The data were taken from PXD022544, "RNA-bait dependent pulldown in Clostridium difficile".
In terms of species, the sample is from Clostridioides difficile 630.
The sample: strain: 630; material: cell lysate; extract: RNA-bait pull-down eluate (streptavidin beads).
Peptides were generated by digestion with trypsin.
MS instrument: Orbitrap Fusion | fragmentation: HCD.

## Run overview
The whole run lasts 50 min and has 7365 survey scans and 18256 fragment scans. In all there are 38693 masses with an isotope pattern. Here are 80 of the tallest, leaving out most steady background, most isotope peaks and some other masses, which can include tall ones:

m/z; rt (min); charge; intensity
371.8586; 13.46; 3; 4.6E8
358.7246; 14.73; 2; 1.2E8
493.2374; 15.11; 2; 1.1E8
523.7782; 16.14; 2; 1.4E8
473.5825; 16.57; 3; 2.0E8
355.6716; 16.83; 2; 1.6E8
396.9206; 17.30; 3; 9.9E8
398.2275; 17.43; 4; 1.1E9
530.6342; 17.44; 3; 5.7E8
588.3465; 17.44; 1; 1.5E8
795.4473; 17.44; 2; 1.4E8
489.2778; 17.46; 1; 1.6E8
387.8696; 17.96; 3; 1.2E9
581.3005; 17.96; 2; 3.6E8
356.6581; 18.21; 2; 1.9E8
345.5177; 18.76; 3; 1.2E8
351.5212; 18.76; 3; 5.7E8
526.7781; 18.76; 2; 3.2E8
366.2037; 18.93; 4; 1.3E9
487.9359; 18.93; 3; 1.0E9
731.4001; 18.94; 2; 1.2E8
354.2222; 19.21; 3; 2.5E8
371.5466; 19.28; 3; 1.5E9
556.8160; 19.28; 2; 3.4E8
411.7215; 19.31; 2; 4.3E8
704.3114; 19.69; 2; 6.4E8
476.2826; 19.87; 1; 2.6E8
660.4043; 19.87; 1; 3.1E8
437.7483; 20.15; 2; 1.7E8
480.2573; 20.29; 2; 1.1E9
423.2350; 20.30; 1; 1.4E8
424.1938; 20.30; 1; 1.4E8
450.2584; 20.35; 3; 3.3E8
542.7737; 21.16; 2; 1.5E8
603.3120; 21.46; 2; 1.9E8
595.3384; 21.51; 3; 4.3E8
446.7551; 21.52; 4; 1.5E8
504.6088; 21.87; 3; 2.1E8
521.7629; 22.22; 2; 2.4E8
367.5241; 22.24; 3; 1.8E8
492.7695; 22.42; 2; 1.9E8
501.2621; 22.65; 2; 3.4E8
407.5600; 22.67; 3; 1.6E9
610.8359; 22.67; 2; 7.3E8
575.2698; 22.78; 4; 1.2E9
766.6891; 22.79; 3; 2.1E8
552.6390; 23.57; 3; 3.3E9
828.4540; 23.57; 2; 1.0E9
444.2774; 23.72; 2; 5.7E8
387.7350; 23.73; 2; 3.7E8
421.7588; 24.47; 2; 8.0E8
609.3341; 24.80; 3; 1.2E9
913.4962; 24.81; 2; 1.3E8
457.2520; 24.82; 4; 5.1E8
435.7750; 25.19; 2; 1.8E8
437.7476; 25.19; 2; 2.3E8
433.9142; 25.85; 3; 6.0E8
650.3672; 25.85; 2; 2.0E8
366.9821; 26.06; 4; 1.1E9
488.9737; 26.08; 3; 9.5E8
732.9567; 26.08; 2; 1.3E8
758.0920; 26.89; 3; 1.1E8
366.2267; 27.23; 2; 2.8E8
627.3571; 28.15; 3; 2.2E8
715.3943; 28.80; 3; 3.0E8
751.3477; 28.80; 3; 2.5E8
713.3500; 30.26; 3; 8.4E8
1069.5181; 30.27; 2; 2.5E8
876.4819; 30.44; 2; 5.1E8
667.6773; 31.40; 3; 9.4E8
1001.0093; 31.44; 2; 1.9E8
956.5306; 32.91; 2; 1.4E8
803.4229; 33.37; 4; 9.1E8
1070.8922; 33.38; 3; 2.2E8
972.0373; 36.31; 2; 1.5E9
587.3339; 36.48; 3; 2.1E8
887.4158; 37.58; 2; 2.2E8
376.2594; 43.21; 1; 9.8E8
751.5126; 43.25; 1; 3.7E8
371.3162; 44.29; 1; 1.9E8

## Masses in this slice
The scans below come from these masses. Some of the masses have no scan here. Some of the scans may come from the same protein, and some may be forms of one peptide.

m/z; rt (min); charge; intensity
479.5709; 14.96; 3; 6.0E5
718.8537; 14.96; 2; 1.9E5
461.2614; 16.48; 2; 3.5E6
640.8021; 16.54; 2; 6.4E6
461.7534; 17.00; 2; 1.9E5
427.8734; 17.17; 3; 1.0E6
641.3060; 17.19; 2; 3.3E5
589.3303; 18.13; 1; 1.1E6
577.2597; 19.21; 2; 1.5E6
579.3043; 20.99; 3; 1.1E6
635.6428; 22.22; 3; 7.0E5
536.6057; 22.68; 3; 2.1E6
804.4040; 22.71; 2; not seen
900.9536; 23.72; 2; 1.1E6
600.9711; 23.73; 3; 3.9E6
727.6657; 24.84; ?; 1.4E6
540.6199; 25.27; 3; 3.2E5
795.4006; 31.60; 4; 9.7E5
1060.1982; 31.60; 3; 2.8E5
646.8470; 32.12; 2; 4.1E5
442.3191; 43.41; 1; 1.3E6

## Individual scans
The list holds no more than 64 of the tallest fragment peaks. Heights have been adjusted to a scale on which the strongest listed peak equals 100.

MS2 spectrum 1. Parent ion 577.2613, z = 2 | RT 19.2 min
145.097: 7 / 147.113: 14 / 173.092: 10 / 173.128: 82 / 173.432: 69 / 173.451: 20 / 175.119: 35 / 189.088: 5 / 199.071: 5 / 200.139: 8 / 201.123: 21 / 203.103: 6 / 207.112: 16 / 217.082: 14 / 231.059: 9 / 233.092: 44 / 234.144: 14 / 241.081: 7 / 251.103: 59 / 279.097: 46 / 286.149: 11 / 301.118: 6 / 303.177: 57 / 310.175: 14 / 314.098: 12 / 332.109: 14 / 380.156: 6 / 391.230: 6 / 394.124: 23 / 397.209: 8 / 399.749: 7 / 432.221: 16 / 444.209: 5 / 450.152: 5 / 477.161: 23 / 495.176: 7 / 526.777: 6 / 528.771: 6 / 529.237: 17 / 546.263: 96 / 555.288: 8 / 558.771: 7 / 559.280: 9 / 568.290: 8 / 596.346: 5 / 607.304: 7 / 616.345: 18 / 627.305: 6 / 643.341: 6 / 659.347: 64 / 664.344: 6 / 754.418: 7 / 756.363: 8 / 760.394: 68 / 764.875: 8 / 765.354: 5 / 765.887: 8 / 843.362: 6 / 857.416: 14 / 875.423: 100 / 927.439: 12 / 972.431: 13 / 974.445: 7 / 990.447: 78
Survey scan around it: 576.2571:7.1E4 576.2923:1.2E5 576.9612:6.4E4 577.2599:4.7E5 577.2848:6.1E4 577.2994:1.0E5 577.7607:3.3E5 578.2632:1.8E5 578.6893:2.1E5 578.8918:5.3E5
Fragment matches:
y(1) +R: 175.119
y(2) +Q: 303.177
y(3) +E: 432.221
y(4) +N: 546.263
y(5) +I: 659.347
y(6) +T: 760.394
y(7) +D: 875.423
y(8) +D: 990.447
b(2) +YD: 279.097
b(3) +D: 394.124
b(4) +T: 495.176
y(2)-17: 286.149
y(4)-17: 529.237
y(7)-18: 857.416
y(8)-18: 972.431
b(4)-18: 477.161
a(2): 251.103
DT-28 internal: 189.088
DT-18 internal: 199.071
DT internal: 217.082
DD internal: 231.059
DDT-18 internal: 314.098
DDT internal: 332.109
DTIN internal: 444.209
Rank 1: YDDTINEQR
Conf.: 99%
Alternative assignments: -
Source protein: Protein translocase subunit SecA 2 (secA2, Q183M9)

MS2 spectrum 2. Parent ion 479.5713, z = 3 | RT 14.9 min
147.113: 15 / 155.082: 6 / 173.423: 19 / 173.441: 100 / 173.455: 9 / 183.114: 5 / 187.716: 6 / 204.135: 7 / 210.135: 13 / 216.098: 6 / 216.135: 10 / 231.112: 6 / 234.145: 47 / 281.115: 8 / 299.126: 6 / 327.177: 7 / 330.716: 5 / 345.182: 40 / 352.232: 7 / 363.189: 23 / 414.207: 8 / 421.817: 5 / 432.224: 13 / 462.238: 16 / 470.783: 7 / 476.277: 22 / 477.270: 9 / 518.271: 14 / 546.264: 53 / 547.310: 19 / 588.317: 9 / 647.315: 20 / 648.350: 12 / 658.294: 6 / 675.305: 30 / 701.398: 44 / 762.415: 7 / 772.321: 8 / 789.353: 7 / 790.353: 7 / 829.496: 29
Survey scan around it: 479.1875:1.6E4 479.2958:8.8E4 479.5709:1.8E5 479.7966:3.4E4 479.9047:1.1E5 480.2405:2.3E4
Fragment matches:
y(1) +K: 147.113
y(2) +S: 234.145
y(3) +E: 363.189
y(4) +I: 476.277
y(5) +A: 547.310
y(6) +T: 648.350
b(3) +RTS: 345.182
b(4) +S: 432.224
b(5) +N: 546.264
b(6) +E: 675.305
b(7) +N: 789.353
y(2)-18: 216.135
b(3)-18: 327.177
b(4)-18: 414.207
b(7)-17: 772.321
a(5): 518.271
a(6): 647.315
NT internal: 216.098
b(7)+i: 790.353
Rank 1: RTSSNENTAIESK
Conf.: 99%
Alternative assignments: -
Source protein: Protein translocase subunit SecA 2 (secA2, Q183M9)

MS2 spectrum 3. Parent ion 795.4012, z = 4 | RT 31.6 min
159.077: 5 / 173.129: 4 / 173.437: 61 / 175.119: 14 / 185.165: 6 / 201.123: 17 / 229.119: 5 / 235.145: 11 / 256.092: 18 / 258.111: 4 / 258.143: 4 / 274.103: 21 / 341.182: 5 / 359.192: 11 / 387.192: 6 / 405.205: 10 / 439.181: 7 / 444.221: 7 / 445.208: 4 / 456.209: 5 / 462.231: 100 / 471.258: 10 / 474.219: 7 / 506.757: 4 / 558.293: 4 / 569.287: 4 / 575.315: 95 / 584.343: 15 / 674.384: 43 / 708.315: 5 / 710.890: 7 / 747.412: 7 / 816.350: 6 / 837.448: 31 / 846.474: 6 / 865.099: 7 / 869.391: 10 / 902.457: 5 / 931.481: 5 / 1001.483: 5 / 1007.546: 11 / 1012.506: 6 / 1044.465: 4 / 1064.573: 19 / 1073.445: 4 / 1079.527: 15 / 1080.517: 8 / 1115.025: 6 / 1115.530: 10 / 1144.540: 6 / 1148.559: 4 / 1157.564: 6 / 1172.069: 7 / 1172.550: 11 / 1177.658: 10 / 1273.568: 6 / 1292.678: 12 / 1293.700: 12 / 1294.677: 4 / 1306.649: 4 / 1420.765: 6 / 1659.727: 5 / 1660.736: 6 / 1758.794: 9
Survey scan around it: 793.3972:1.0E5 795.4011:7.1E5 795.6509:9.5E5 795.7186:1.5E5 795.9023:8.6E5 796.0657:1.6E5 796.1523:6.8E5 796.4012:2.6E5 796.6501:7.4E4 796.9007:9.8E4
Fragment matches:
y(1) +R: 175.119
y(3) +TE: 405.205
y(4) +G: 462.231
y(5) +I: 575.315
y(6) +V: 674.384
y(7) +Y: 837.448
y(9) +GL: 1007.546
y(10) +G: 1064.573
y(11) +L: 1177.658
y(12) +D: 1292.678
y(13) +K: 1420.765
y(13)^2: 710.890
y(25)^3: 902.457
y(26)^3 +S: 931.481
b(2) +GT: 159.077
b(3) +D: 274.103
b(4) +I: 387.192
b(5) +S: 474.219
b(12): 1144.540
b(13) +E: 1273.568
b(16) +EQE: 1659.727
b(17) +V: 1758.794
b(19)^2 +KD: 1001.483
b(22)^2 +LGG: 1115.025
y(4)-18: 444.221
y(4)-17: 445.208
y(5)-17: 558.293
b(3)-18: 256.092
b(5)-18: 456.209
b(6)-18: 569.287
b(10)-18: 869.391
a(4): 359.192
IS-28 internal: 173.129
IS internal: 201.123
DI internal: 229.119
EQ internal: 258.111
KE internal: 258.143
b(22)^2+i: 1115.530
b(16)+i: 1660.736
Rank 1: GTDISLGAGDKEEEQEVKDLGGLYVIGTER
Conf.: 99%
Alternative assignments: -
Source protein: Protein translocase subunit SecA 2 (secA2, Q183M9)

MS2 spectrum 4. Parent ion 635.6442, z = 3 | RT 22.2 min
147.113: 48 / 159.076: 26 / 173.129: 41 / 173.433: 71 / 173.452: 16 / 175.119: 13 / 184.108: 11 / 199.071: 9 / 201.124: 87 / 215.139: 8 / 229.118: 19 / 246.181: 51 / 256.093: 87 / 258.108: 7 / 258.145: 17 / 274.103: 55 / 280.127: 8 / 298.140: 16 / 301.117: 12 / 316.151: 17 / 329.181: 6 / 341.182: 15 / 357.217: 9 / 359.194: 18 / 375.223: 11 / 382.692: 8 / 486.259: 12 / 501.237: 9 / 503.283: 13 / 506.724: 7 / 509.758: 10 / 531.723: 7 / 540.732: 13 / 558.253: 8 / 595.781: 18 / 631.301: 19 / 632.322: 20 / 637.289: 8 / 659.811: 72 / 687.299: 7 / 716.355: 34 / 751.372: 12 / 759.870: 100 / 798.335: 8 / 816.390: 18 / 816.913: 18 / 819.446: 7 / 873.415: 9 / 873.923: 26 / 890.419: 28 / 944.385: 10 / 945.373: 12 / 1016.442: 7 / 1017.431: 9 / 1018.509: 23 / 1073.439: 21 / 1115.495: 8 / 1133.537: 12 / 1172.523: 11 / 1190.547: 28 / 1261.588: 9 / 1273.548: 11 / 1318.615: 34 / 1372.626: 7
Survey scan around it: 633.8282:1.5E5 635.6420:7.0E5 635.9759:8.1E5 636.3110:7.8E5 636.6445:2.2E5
Fragment matches:
y(1) +K: 147.113
y(2) +V: 246.181
y(3) +E: 375.223
y(4) +Q: 503.283
y(5) +E: 632.322
y(7) +EE: 890.419
y(8) +K: 1018.509
y(8)^2: 509.758
y(9) +D: 1133.537
y(10) +G: 1190.547
y(10)^2: 595.781
y(11) +A: 1261.588
y(11)^2: 631.301
y(12) +G: 1318.615
y(12)^2: 659.811
y(13)^2 +L: 716.355
y(14)^2 +S: 759.870
y(16)^2 +DI: 873.923
b(2) +GT: 159.076
b(3) +D: 274.103
b(13)^2: 637.289
y(3)-18: 357.217
y(4)-17: 486.259
y(8)-17^2: 501.237
b(3)-18: 256.093
IS-28 internal: 173.129
IS internal: 201.124
DI internal: 229.118
EQ internal: 258.108
KE internal: 258.145
DIS-18 internal: 298.140
GAGD internal: 301.117
DIS internal: 316.151
SLGA internal: 329.181
Rank 1: GTDISLGAGDKEEEQEVK
Conf.: 99%
Alternative assignments: -
Source protein: Protein translocase subunit SecA 2 (secA2, Q183M9)

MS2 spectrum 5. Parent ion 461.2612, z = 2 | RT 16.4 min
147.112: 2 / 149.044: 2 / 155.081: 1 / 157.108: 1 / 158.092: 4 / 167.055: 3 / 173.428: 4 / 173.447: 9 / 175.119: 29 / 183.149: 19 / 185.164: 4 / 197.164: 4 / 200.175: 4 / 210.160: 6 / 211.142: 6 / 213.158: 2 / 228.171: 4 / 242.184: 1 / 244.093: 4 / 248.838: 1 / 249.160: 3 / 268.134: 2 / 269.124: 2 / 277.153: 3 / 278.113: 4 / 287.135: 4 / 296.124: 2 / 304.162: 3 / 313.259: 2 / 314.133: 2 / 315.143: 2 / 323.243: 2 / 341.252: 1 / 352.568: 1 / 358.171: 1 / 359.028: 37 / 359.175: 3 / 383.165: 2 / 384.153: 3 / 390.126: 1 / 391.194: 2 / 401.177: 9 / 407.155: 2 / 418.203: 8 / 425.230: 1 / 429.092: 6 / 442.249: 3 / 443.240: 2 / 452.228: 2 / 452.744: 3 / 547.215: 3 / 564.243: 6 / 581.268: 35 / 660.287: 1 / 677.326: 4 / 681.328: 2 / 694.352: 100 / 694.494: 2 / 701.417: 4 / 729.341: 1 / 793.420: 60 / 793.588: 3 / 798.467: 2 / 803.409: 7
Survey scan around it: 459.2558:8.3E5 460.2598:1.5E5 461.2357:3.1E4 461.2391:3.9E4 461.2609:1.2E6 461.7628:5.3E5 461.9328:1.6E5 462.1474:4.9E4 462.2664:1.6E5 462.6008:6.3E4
Fragment matches:
y(1) +R: 175.119
y(2) +E: 304.162
y(3) +N: 418.203
y(4) +Y: 581.268
y(5) +I: 694.352
y(6) +V: 793.420
b(2) +KV: 228.171
b(3) +I: 341.252
y(1)-18: 157.108
y(1)-17: 158.092
y(2)-17: 287.135
y(3)-17: 401.177
y(4)-17: 564.243
y(5)-17: 677.326
b(2)-18: 210.160
b(2)-17: 211.142
b(3)-18: 323.243
a(2): 200.175
a(3): 313.259
prec-17^2: 452.744
VI-28 internal: 185.164
VI internal: 213.158
NE internal: 244.093
IY-28 internal: 249.160
IY internal: 277.153
YN internal: 278.113
YNE internal: 407.155
Rank 1: KVIYNER
Conf.: 99%
Alternative assignments: -
Source protein: Protein translocase subunit SecA 2 (secA2, Q183M9)

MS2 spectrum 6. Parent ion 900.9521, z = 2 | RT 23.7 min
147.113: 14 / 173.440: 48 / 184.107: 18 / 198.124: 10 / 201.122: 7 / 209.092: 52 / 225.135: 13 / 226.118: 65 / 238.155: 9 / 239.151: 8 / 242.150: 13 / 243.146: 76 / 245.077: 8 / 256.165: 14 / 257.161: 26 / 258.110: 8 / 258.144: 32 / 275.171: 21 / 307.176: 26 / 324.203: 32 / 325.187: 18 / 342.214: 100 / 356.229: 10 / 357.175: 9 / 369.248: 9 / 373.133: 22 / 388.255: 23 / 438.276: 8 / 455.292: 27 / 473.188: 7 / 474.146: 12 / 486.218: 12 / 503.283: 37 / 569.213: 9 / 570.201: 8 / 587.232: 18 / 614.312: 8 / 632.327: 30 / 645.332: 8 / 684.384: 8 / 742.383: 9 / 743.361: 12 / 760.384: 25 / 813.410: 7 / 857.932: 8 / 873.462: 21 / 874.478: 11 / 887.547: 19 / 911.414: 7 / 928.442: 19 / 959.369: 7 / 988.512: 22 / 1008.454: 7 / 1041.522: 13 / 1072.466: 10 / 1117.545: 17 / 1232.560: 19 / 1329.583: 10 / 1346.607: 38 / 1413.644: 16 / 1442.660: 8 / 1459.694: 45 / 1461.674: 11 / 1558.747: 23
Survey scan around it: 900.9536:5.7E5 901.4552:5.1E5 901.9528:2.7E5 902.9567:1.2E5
Fragment matches:
y(1) +K: 147.113
y(2) +Q: 275.171
y(3) +I: 388.255
y(4) +D: 503.283
y(5) +E: 632.327
y(6) +Q: 760.384
y(7) +I: 873.462
y(9) +ED: 1117.545
y(10) +D: 1232.560
y(11) +N: 1346.607
y(12) +L: 1459.694
y(13) +V: 1558.747
b(2) +NK: 243.146
b(3) +V: 342.214
b(7): 813.410
b(8) +D: 928.442
b(9) +I: 1041.522
b(12) +QED: 1413.644
y(2)-18: 257.161
y(2)-17: 258.144
y(5)-18: 614.312
y(6)-17: 743.361
y(11)-17: 1329.583
y(12)-17: 1442.660
b(2)-18: 225.135
b(2)-17: 226.118
b(3)-18: 324.203
b(3)-17: 325.187
b(4)-17: 438.276
b(8)-17: 911.414
IQ internal: 242.150
DE internal: 245.077
QE internal: 258.110
DIQ internal: 357.175
QED internal: 373.133
DEDI internal: 473.188
NDED internal: 474.146
EDIQ internal: 486.218
Rank 1: NKVLNDEDIQEDIQK
Conf.: 99%
Alternative assignments: -
Source protein: Protein translocase subunit SecA 2 (secA2, Q183M9)

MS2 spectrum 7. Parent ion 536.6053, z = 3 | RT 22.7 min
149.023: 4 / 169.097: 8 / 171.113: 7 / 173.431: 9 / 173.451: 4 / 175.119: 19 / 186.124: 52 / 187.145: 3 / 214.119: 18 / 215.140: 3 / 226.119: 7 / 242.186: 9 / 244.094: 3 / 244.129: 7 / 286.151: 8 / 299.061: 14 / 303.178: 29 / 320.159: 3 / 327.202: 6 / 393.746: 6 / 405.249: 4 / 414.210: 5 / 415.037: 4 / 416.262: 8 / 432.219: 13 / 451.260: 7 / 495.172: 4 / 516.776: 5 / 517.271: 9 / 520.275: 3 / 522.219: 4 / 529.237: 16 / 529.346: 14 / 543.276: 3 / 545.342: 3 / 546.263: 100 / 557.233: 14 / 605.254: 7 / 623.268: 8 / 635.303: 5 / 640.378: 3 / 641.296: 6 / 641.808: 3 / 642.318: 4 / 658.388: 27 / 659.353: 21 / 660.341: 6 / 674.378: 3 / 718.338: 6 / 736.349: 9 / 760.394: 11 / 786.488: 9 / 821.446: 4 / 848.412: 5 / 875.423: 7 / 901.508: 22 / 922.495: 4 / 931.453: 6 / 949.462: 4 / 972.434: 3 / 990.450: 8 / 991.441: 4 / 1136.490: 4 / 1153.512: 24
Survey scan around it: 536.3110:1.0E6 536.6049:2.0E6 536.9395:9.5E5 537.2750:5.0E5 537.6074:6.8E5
Against scan 1, the neutral mass is about 454.29 Da heavier. Shared peaks include that scan's y(1), y(2), y(3), y(4), y(5), y(6), y(7) and y(8). Moved by the same mass: scan 1's b(3) to 848.412 (b(7) here), b(4) to 949.462 (b(8) here).
Fragment matches:
y(1) +R: 175.119
y(2) +Q: 303.178
y(3) +E: 432.219
y(4) +N: 546.263
y(5) +I: 659.353
y(6) +T: 760.394
y(7) +D: 875.423
y(8) +D: 990.450
y(9) +Y: 1153.512
b(2) +NV: 214.119
b(3) +L: 327.202
b(7): 848.412
b(8) +T: 949.462
y(2)-17: 286.151
y(3)-18: 414.210
y(4)-17: 529.237
y(5)-17: 642.318
y(8)-18: 972.434
y(9)-17: 1136.490
b(8)-18: 931.453
a(2): 186.124
TI-28 internal: 187.145
TI internal: 215.140
LK internal: 242.186
NE internal: 244.094
LKY internal: 405.249
YDDT internal: 495.172
LKYD internal: 520.275
KYDD internal: 522.219
Rank 1: NVLKYDDTINEQR
Conf.: 99%
Alternative assignments: -
Source protein: Protein translocase subunit SecA 2 (secA2, Q183M9)

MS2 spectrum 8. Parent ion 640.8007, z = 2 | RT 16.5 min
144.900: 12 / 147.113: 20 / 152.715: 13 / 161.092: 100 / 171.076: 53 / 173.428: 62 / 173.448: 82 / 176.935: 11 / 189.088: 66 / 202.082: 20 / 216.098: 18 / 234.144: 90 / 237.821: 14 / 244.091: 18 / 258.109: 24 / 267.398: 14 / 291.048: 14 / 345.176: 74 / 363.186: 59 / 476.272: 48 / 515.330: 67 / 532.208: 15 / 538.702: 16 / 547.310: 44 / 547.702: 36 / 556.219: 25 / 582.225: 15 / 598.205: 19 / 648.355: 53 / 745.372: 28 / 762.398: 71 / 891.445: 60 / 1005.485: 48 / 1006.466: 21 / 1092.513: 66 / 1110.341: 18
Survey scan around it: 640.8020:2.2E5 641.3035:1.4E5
Compared with scan 2, the neutral mass is about 156.11 Da lighter. The peaks in common include scan 2's y(1), y(2), y(3), y(4), y(5) and y(6).
Fragment matches:
y(1) +K: 147.113
y(2) +S: 234.144
y(3) +E: 363.186
y(4) +I: 476.272
y(5) +A: 547.310
y(6) +T: 648.355
y(7) +N: 762.398
y(8) +E: 891.445
y(9) +N: 1005.485
y(10) +S: 1092.513
b(2) +TS: 189.088
y(3)-18: 345.176
y(7)-17: 745.372
b(2)-18: 171.076
b(3)-18: 258.109
a(2): 161.092
SN internal: 202.082
NT internal: 216.098
NE internal: 244.091
Rank 1: TSSNENTAIESK
Conf.: 99%
Alternative assignments: -
Source protein: Protein translocase subunit SecA 2 (secA2, Q183M9)

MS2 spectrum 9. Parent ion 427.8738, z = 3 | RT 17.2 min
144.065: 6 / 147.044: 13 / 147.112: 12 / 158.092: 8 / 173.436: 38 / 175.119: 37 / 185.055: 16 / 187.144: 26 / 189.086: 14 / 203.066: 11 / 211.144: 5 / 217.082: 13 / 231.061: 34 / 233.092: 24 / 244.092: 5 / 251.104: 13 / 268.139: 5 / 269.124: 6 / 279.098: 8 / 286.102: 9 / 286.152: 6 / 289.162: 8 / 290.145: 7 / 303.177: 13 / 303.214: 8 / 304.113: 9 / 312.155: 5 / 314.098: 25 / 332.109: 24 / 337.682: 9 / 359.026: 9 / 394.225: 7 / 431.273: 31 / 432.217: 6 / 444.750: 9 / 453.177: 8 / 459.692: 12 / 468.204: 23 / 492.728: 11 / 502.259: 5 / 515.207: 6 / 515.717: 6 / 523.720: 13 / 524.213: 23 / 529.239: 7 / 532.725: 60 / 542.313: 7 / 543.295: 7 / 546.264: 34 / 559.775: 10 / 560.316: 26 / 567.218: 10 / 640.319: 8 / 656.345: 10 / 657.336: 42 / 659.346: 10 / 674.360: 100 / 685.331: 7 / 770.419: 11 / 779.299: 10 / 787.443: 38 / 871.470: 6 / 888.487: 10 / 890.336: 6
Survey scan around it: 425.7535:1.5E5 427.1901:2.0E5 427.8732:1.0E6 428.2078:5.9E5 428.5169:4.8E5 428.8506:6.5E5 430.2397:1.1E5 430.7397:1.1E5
Relative to scan 1, the neutral mass is about 128.09 Da heavier. Shared peaks include that scan's b(2). Shifted by that mass: that scan's y(1) to 303.214 (y(2) here), y(2) to 431.273 (y(3) here), y(3) to 560.316 (y(4) here), y(4) to 674.360 (y(5) here), y(5) to 787.443 (y(6) here).
Fragment matches:
y(1) +K: 147.112
y(2) +R: 303.214
y(3) +Q: 431.273
y(4) +E: 560.316
y(5) +N: 674.360
y(5)^2: 337.682
y(6) +I: 787.443
y(6)^2: 394.225
y(7) +T: 888.487
y(7)^2: 444.750
y(8)^2 +D: 502.259
y(9)^2 +D: 559.775
b(2) +YD: 279.098
y(4)-17: 543.295
y(5)-18: 656.345
y(5)-17: 657.336
y(6)-17: 770.419
y(7)-17: 871.470
a(2): 251.104
DDT-18 internal: 314.098
DDT internal: 332.109
Rank 1: YDDTINEQRK
Conf.: 99%
Alternative assignments: -
Source protein: Protein translocase subunit SecA 2 (secA2, Q183M9)

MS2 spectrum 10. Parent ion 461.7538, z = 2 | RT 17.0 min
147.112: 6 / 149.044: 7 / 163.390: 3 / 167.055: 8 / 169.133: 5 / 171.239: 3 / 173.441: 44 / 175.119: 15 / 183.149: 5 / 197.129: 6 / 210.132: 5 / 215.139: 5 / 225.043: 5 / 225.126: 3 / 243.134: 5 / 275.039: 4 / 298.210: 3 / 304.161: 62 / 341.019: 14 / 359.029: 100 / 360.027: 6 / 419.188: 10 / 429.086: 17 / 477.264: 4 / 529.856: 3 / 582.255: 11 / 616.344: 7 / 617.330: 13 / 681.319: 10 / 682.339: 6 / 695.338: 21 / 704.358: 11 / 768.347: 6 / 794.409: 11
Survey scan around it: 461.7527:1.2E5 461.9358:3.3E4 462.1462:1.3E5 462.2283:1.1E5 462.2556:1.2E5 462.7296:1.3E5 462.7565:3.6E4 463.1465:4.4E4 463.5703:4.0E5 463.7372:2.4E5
Fragment matches:
y(1) +R: 175.119
y(2) +E: 304.161
y(3) +D: 419.188
y(4) +Y: 582.255
y(5) +I: 695.338
y(6) +V: 794.409
Rank 1: KVIYDER
Conf.: 99%
Alternative assignments: -
Source protein: Protein translocase subunit SecA 2 (secA2, Q183M9) (or a close relative)

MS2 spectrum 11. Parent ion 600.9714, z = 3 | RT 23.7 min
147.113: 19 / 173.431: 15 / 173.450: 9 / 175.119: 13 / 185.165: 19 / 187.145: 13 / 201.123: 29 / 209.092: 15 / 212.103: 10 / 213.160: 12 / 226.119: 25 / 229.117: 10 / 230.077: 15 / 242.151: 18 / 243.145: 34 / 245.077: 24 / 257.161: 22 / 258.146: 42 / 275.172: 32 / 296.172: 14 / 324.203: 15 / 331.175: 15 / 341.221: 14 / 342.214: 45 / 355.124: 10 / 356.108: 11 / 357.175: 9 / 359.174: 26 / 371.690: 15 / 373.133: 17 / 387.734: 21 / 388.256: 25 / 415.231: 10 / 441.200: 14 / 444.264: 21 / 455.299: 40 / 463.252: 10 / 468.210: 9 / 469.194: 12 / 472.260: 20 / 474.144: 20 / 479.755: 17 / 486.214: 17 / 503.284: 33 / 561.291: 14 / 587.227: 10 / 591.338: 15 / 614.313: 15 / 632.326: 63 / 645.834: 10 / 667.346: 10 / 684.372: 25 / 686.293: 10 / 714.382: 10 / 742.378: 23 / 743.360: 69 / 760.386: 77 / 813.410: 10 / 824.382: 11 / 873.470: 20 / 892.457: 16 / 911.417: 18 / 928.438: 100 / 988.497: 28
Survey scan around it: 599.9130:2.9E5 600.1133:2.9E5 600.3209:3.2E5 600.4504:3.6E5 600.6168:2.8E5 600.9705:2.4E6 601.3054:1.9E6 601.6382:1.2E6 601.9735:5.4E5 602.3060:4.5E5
Same neutral mass as scan 6, at another charge and at about the same time. The peaks in common include scan 6's b(8), y(1), y(2), y(3), y(4), y(5), y(6) and y(7).
Fragment matches:
y(1) +K: 147.113
y(2) +Q: 275.172
y(3) +I: 388.256
y(4) +D: 503.284
y(5) +E: 632.326
y(6) +Q: 760.386
y(7) +I: 873.470
y(8) +D: 988.497
b(2) +NK: 243.145
b(3) +V: 342.214
b(4) +L: 455.299
b(6) +ND: 684.372
b(7) +E: 813.410
b(8) +D: 928.438
y(2)-18: 257.161
y(2)-17: 258.146
y(5)-18: 614.313
y(6)-18: 742.378
y(6)-17: 743.360
y(6)-18^2: 371.690
b(2)-17: 226.119
b(3)-18: 324.203
b(6)-17: 667.346
b(8)-17: 911.417
VL-28 internal: 185.165
DI-28 internal: 201.123
VL internal: 213.160
DI internal: 229.117
ND internal: 230.077
IQ internal: 242.151
DE internal: 245.077
QED-18 internal: 355.124
DIQ internal: 357.175
QED internal: 373.133
NDED internal: 474.144
Rank 1: NKVLNDEDIQEDIQK
Conf.: 99%
Alternative assignments: -
Source protein: Protein translocase subunit SecA 2 (secA2, Q183M9)

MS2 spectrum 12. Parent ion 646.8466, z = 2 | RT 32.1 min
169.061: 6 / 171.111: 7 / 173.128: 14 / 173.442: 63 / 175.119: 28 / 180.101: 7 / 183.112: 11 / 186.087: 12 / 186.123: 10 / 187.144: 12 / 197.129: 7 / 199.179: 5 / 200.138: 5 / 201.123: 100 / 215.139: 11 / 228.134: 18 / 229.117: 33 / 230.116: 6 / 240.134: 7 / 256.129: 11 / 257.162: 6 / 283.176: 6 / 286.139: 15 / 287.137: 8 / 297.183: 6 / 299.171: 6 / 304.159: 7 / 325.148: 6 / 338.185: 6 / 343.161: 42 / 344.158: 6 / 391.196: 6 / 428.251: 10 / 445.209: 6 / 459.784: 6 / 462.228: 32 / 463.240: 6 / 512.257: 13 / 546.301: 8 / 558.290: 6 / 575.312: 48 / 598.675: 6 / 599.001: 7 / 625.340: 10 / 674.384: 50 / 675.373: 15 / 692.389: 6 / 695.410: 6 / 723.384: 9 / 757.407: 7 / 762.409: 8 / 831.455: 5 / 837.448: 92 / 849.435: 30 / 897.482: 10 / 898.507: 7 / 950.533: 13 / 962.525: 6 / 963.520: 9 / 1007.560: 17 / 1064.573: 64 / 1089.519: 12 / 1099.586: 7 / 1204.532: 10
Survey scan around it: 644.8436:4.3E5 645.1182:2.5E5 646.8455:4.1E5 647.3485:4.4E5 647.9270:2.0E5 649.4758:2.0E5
Fragment matches:
y(1) +R: 175.119
y(2) +E: 304.159
y(4) +GT: 462.228
y(5) +I: 575.312
y(6) +V: 674.384
y(7) +Y: 837.448
y(8) +L: 950.533
y(9) +G: 1007.560
y(10) +G: 1064.573
b(2) +DL: 229.117
b(3) +G: 286.139
b(4) +G: 343.161
b(8): 831.455
y(2)-17: 287.137
y(4)-17: 445.209
y(5)-17: 558.290
b(4)-18: 325.148
a(2): 201.123
LG internal: 171.111
LGG internal: 228.134
GGLY internal: 391.196
Rank 1: DLGGLYVIGTER
Conf.: 50%
Alternative assignments: DIGGLYVIGTER, 50%
I/L variants: identical fragment masses.
Source protein: Protein translocase subunit SecA 2 (secA2, Q183M9)

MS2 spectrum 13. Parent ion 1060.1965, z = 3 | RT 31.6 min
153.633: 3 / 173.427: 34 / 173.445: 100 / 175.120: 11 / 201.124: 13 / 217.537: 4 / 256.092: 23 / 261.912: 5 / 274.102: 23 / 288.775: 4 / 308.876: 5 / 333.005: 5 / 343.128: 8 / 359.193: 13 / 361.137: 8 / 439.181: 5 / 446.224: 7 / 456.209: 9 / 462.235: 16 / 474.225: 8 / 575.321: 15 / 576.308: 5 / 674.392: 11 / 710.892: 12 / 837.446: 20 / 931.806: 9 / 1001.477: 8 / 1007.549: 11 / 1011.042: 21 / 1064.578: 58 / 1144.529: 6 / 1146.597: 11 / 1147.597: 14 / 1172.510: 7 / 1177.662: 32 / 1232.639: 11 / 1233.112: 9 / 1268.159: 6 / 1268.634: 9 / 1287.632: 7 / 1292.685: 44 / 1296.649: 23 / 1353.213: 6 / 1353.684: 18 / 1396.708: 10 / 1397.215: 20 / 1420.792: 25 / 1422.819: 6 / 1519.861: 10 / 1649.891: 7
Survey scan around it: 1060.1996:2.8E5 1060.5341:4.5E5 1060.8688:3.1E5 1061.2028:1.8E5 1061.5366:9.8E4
Same neutral mass as scan 3, at another charge and at about the same time. Shared peaks include scan 3's y(6), y(7), y(9), y(10), y(11), y(12), y(13) and y(13)^2.
Fragment matches:
y(1) +R: 175.120
y(4) +GTE: 462.235
y(5) +I: 575.321
y(6) +V: 674.392
y(7) +Y: 837.446
y(9) +GL: 1007.549
y(10) +G: 1064.578
y(11) +L: 1177.662
y(12) +D: 1292.685
y(13) +K: 1420.792
y(13)^2: 710.892
y(14) +V: 1519.861
y(20)^2: 1146.597
y(24)^2: 1296.649
y(26)^2 +SL: 1396.708
b(3) +GTD: 274.102
b(5) +IS: 474.225
b(12): 1144.529
b(19)^2: 1001.477
y(24)-18^2: 1287.632
b(3)-18: 256.092
b(5)-18: 456.209
a(5): 446.224
IS internal: 201.124
y(26)^2+i: 1397.215
Rank 1: GTDISLGAGDKEEEQEVKDLGGLYVIGTER
Conf.: 99%
Alternative assignments: -
Source protein: Protein translocase subunit SecA 2 (secA2, Q183M9)

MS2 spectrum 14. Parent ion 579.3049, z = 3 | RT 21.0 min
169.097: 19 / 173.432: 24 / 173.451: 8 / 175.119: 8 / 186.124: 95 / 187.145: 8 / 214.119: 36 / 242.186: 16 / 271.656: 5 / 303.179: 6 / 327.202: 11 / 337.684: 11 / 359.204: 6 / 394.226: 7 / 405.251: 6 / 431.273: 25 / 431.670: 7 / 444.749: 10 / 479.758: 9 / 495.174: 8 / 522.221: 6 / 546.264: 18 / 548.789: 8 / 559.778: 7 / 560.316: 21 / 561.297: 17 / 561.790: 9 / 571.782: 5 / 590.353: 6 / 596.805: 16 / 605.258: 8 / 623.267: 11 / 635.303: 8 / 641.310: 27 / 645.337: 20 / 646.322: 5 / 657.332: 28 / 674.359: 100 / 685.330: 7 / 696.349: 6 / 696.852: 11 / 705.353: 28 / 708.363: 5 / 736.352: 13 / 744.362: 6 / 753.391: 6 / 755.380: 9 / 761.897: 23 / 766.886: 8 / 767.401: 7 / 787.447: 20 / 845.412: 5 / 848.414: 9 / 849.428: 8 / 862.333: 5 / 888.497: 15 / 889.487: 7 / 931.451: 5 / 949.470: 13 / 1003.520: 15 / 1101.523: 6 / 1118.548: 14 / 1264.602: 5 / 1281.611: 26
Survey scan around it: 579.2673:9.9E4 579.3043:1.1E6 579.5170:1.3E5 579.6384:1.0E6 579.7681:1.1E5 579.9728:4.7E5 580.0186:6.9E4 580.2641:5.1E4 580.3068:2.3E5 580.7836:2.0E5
Relative to scan 7, this peptide measures about 128.10 Da heavier. The peaks in common include scan 7's b(2), b(3), b(7) and b(8). Shifted by that mass: scan 7's y(2) to 431.273 (y(3) here), y(3) to 560.316 (y(4) here), y(4) to 674.359 (y(5) here), y(5) to 787.447 (y(6) here), y(6) to 888.497 (y(7) here).
Fragment matches:
y(3) +QRK: 431.273
y(4) +E: 560.316
y(5) +N: 674.359
y(5)^2: 337.684
y(6) +I: 787.447
y(6)^2: 394.226
y(7) +T: 888.497
y(7)^2: 444.749
y(8) +D: 1003.520
y(9) +D: 1118.548
y(9)^2: 559.778
y(10) +Y: 1281.611
y(10)^2: 641.310
y(11)^2 +K: 705.353
y(12)^2 +L: 761.897
b(2) +NV: 214.119
b(3) +L: 327.202
b(7): 848.414
b(8) +T: 949.470
y(4)-18^2: 271.656
y(5)-17: 657.332
y(9)-17: 1101.523
y(11)-18^2: 696.349
y(12)-17^2: 753.391
b(8)-18: 931.451
a(2): 186.124
LK internal: 242.186
LKY internal: 405.251
YDDT internal: 495.174
KYDD internal: 522.221
Rank 1: NVLKYDDTINEQRK
Conf.: 99%
Alternative assignments: -
Source protein: Protein translocase subunit SecA 2 (secA2, Q183M9)

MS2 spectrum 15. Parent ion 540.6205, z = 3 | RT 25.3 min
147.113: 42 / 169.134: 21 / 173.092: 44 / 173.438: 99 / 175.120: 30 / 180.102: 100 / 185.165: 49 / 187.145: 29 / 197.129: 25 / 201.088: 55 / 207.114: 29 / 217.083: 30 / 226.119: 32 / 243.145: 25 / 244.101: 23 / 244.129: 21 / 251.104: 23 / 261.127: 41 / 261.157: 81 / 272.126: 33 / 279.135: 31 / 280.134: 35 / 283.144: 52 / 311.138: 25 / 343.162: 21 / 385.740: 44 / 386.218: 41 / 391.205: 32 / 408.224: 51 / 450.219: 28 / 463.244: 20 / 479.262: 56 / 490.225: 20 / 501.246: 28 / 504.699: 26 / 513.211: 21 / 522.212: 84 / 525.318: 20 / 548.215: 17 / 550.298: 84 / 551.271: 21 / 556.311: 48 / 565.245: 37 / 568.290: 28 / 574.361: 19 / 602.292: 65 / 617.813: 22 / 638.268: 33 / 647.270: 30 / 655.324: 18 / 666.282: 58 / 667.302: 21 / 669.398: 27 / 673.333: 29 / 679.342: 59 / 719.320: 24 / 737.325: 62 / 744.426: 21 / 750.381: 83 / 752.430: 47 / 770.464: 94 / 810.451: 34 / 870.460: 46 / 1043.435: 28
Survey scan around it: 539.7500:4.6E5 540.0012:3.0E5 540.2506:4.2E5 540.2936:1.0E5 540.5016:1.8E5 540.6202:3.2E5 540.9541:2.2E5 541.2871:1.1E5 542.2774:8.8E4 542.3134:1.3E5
Fragment matches:
y(1) +R: 175.120
y(4) +M(+15.99)AG: 450.219
y(5) +N(+0.98): 565.245
y(6) +T: 666.282
y(7) +A: 737.325
y(11)^2: 568.290
b(6): 556.311
b(7) +I: 669.398
y(4)-64: 386.218
y(5)-64: 501.246
y(5)-17: 548.215
y(6)-64: 602.292
y(7)-18: 719.320
y(13)-18^2: 673.333
b(8)-18: 752.430
Rank 1: AGKLDAITIATN(+0.98)M(+15.99)AGR
Conf.: 98%
Alternative assignments: -
Source protein: Protein translocase subunit SecA 2 (secA2, Q183M9)

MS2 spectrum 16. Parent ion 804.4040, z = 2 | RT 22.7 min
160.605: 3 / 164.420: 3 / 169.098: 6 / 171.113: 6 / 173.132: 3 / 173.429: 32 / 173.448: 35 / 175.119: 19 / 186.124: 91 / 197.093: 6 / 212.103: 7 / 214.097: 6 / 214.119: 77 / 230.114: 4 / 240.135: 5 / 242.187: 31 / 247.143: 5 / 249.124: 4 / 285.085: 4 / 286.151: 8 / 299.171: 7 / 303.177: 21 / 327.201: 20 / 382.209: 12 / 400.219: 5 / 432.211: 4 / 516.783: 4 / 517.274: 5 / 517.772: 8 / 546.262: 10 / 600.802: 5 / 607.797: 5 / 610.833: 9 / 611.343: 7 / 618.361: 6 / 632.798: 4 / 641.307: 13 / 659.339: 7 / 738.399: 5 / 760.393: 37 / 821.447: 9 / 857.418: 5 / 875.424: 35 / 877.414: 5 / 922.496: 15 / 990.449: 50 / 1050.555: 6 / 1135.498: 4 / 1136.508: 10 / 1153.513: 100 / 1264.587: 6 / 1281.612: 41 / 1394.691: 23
The same neutral mass as scan 7, at another charge and at about the same time. Recurring here: scan 7's y(1), y(2), y(4), y(5), y(6), y(7), y(8) and y(9).
Fragment matches:
y(1) +R: 175.119
y(2) +Q: 303.177
y(4) +NE: 546.262
y(5) +I: 659.339
y(6) +T: 760.393
y(7) +D: 875.424
y(8) +D: 990.449
y(9) +Y: 1153.513
y(10) +K: 1281.612
y(10)^2: 641.307
y(11) +L: 1394.691
b(2) +NV: 214.119
b(3) +L: 327.201
b(5) +KY: 618.361
y(2)-17: 286.151
y(7)-18: 857.418
y(9)-18: 1135.498
y(10)-17: 1264.587
y(10)-17^2: 632.798
b(2)-17: 197.093
a(2): 186.124
LK internal: 242.187
Rank 1: NVLKYDDTINEQR
Conf.: 99%
Alternative assignments: -
Source protein: Protein translocase subunit SecA 2 (secA2, Q183M9)

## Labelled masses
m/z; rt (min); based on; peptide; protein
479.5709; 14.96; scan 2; RTSSNENTAIESK; secA2
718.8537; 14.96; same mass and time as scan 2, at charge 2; RTSSNENTAIESK; secA2
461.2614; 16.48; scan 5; KVIYNER; secA2
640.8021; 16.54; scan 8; TSSNENTAIESK; secA2
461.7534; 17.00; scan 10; KVIYDER; secA2 (or a close relative)
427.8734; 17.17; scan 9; YDDTINEQRK; secA2
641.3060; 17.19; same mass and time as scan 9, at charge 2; YDDTINEQRK; secA2
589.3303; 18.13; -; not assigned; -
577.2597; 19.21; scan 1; YDDTINEQR; secA2
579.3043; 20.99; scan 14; NVLKYDDTINEQRK; secA2
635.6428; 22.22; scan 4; GTDISLGAGDKEEEQEVK; secA2
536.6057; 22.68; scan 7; NVLKYDDTINEQR; secA2
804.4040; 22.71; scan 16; NVLKYDDTINEQR; secA2
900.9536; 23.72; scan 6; NKVLNDEDIQEDIQK; secA2
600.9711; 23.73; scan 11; NKVLNDEDIQEDIQK; secA2
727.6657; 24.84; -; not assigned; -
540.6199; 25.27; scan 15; AGKLDAITIATN(+0.98)M(+15.99)AGR; secA2
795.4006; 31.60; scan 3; GTDISLGAGDKEEEQEVKDLGGLYVIGTER; secA2
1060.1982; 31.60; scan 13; GTDISLGAGDKEEEQEVKDLGGLYVIGTER; secA2
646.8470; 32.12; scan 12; DLGGLYVIGTER (I or L uncertain); secA2
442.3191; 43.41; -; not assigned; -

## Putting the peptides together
- Scans 1, 2, 3, 4, 5, 6, 7, 8, 9, 10, 11, 12, 13, 14, 15 and 16: 13 peptides of Protein translocase subunit SecA 2 (secA2, Q183M9). These scans cover residues 473-518, 566-578 and 601-635 of its 781 residues. 1 of the peptides could also come from a close relative.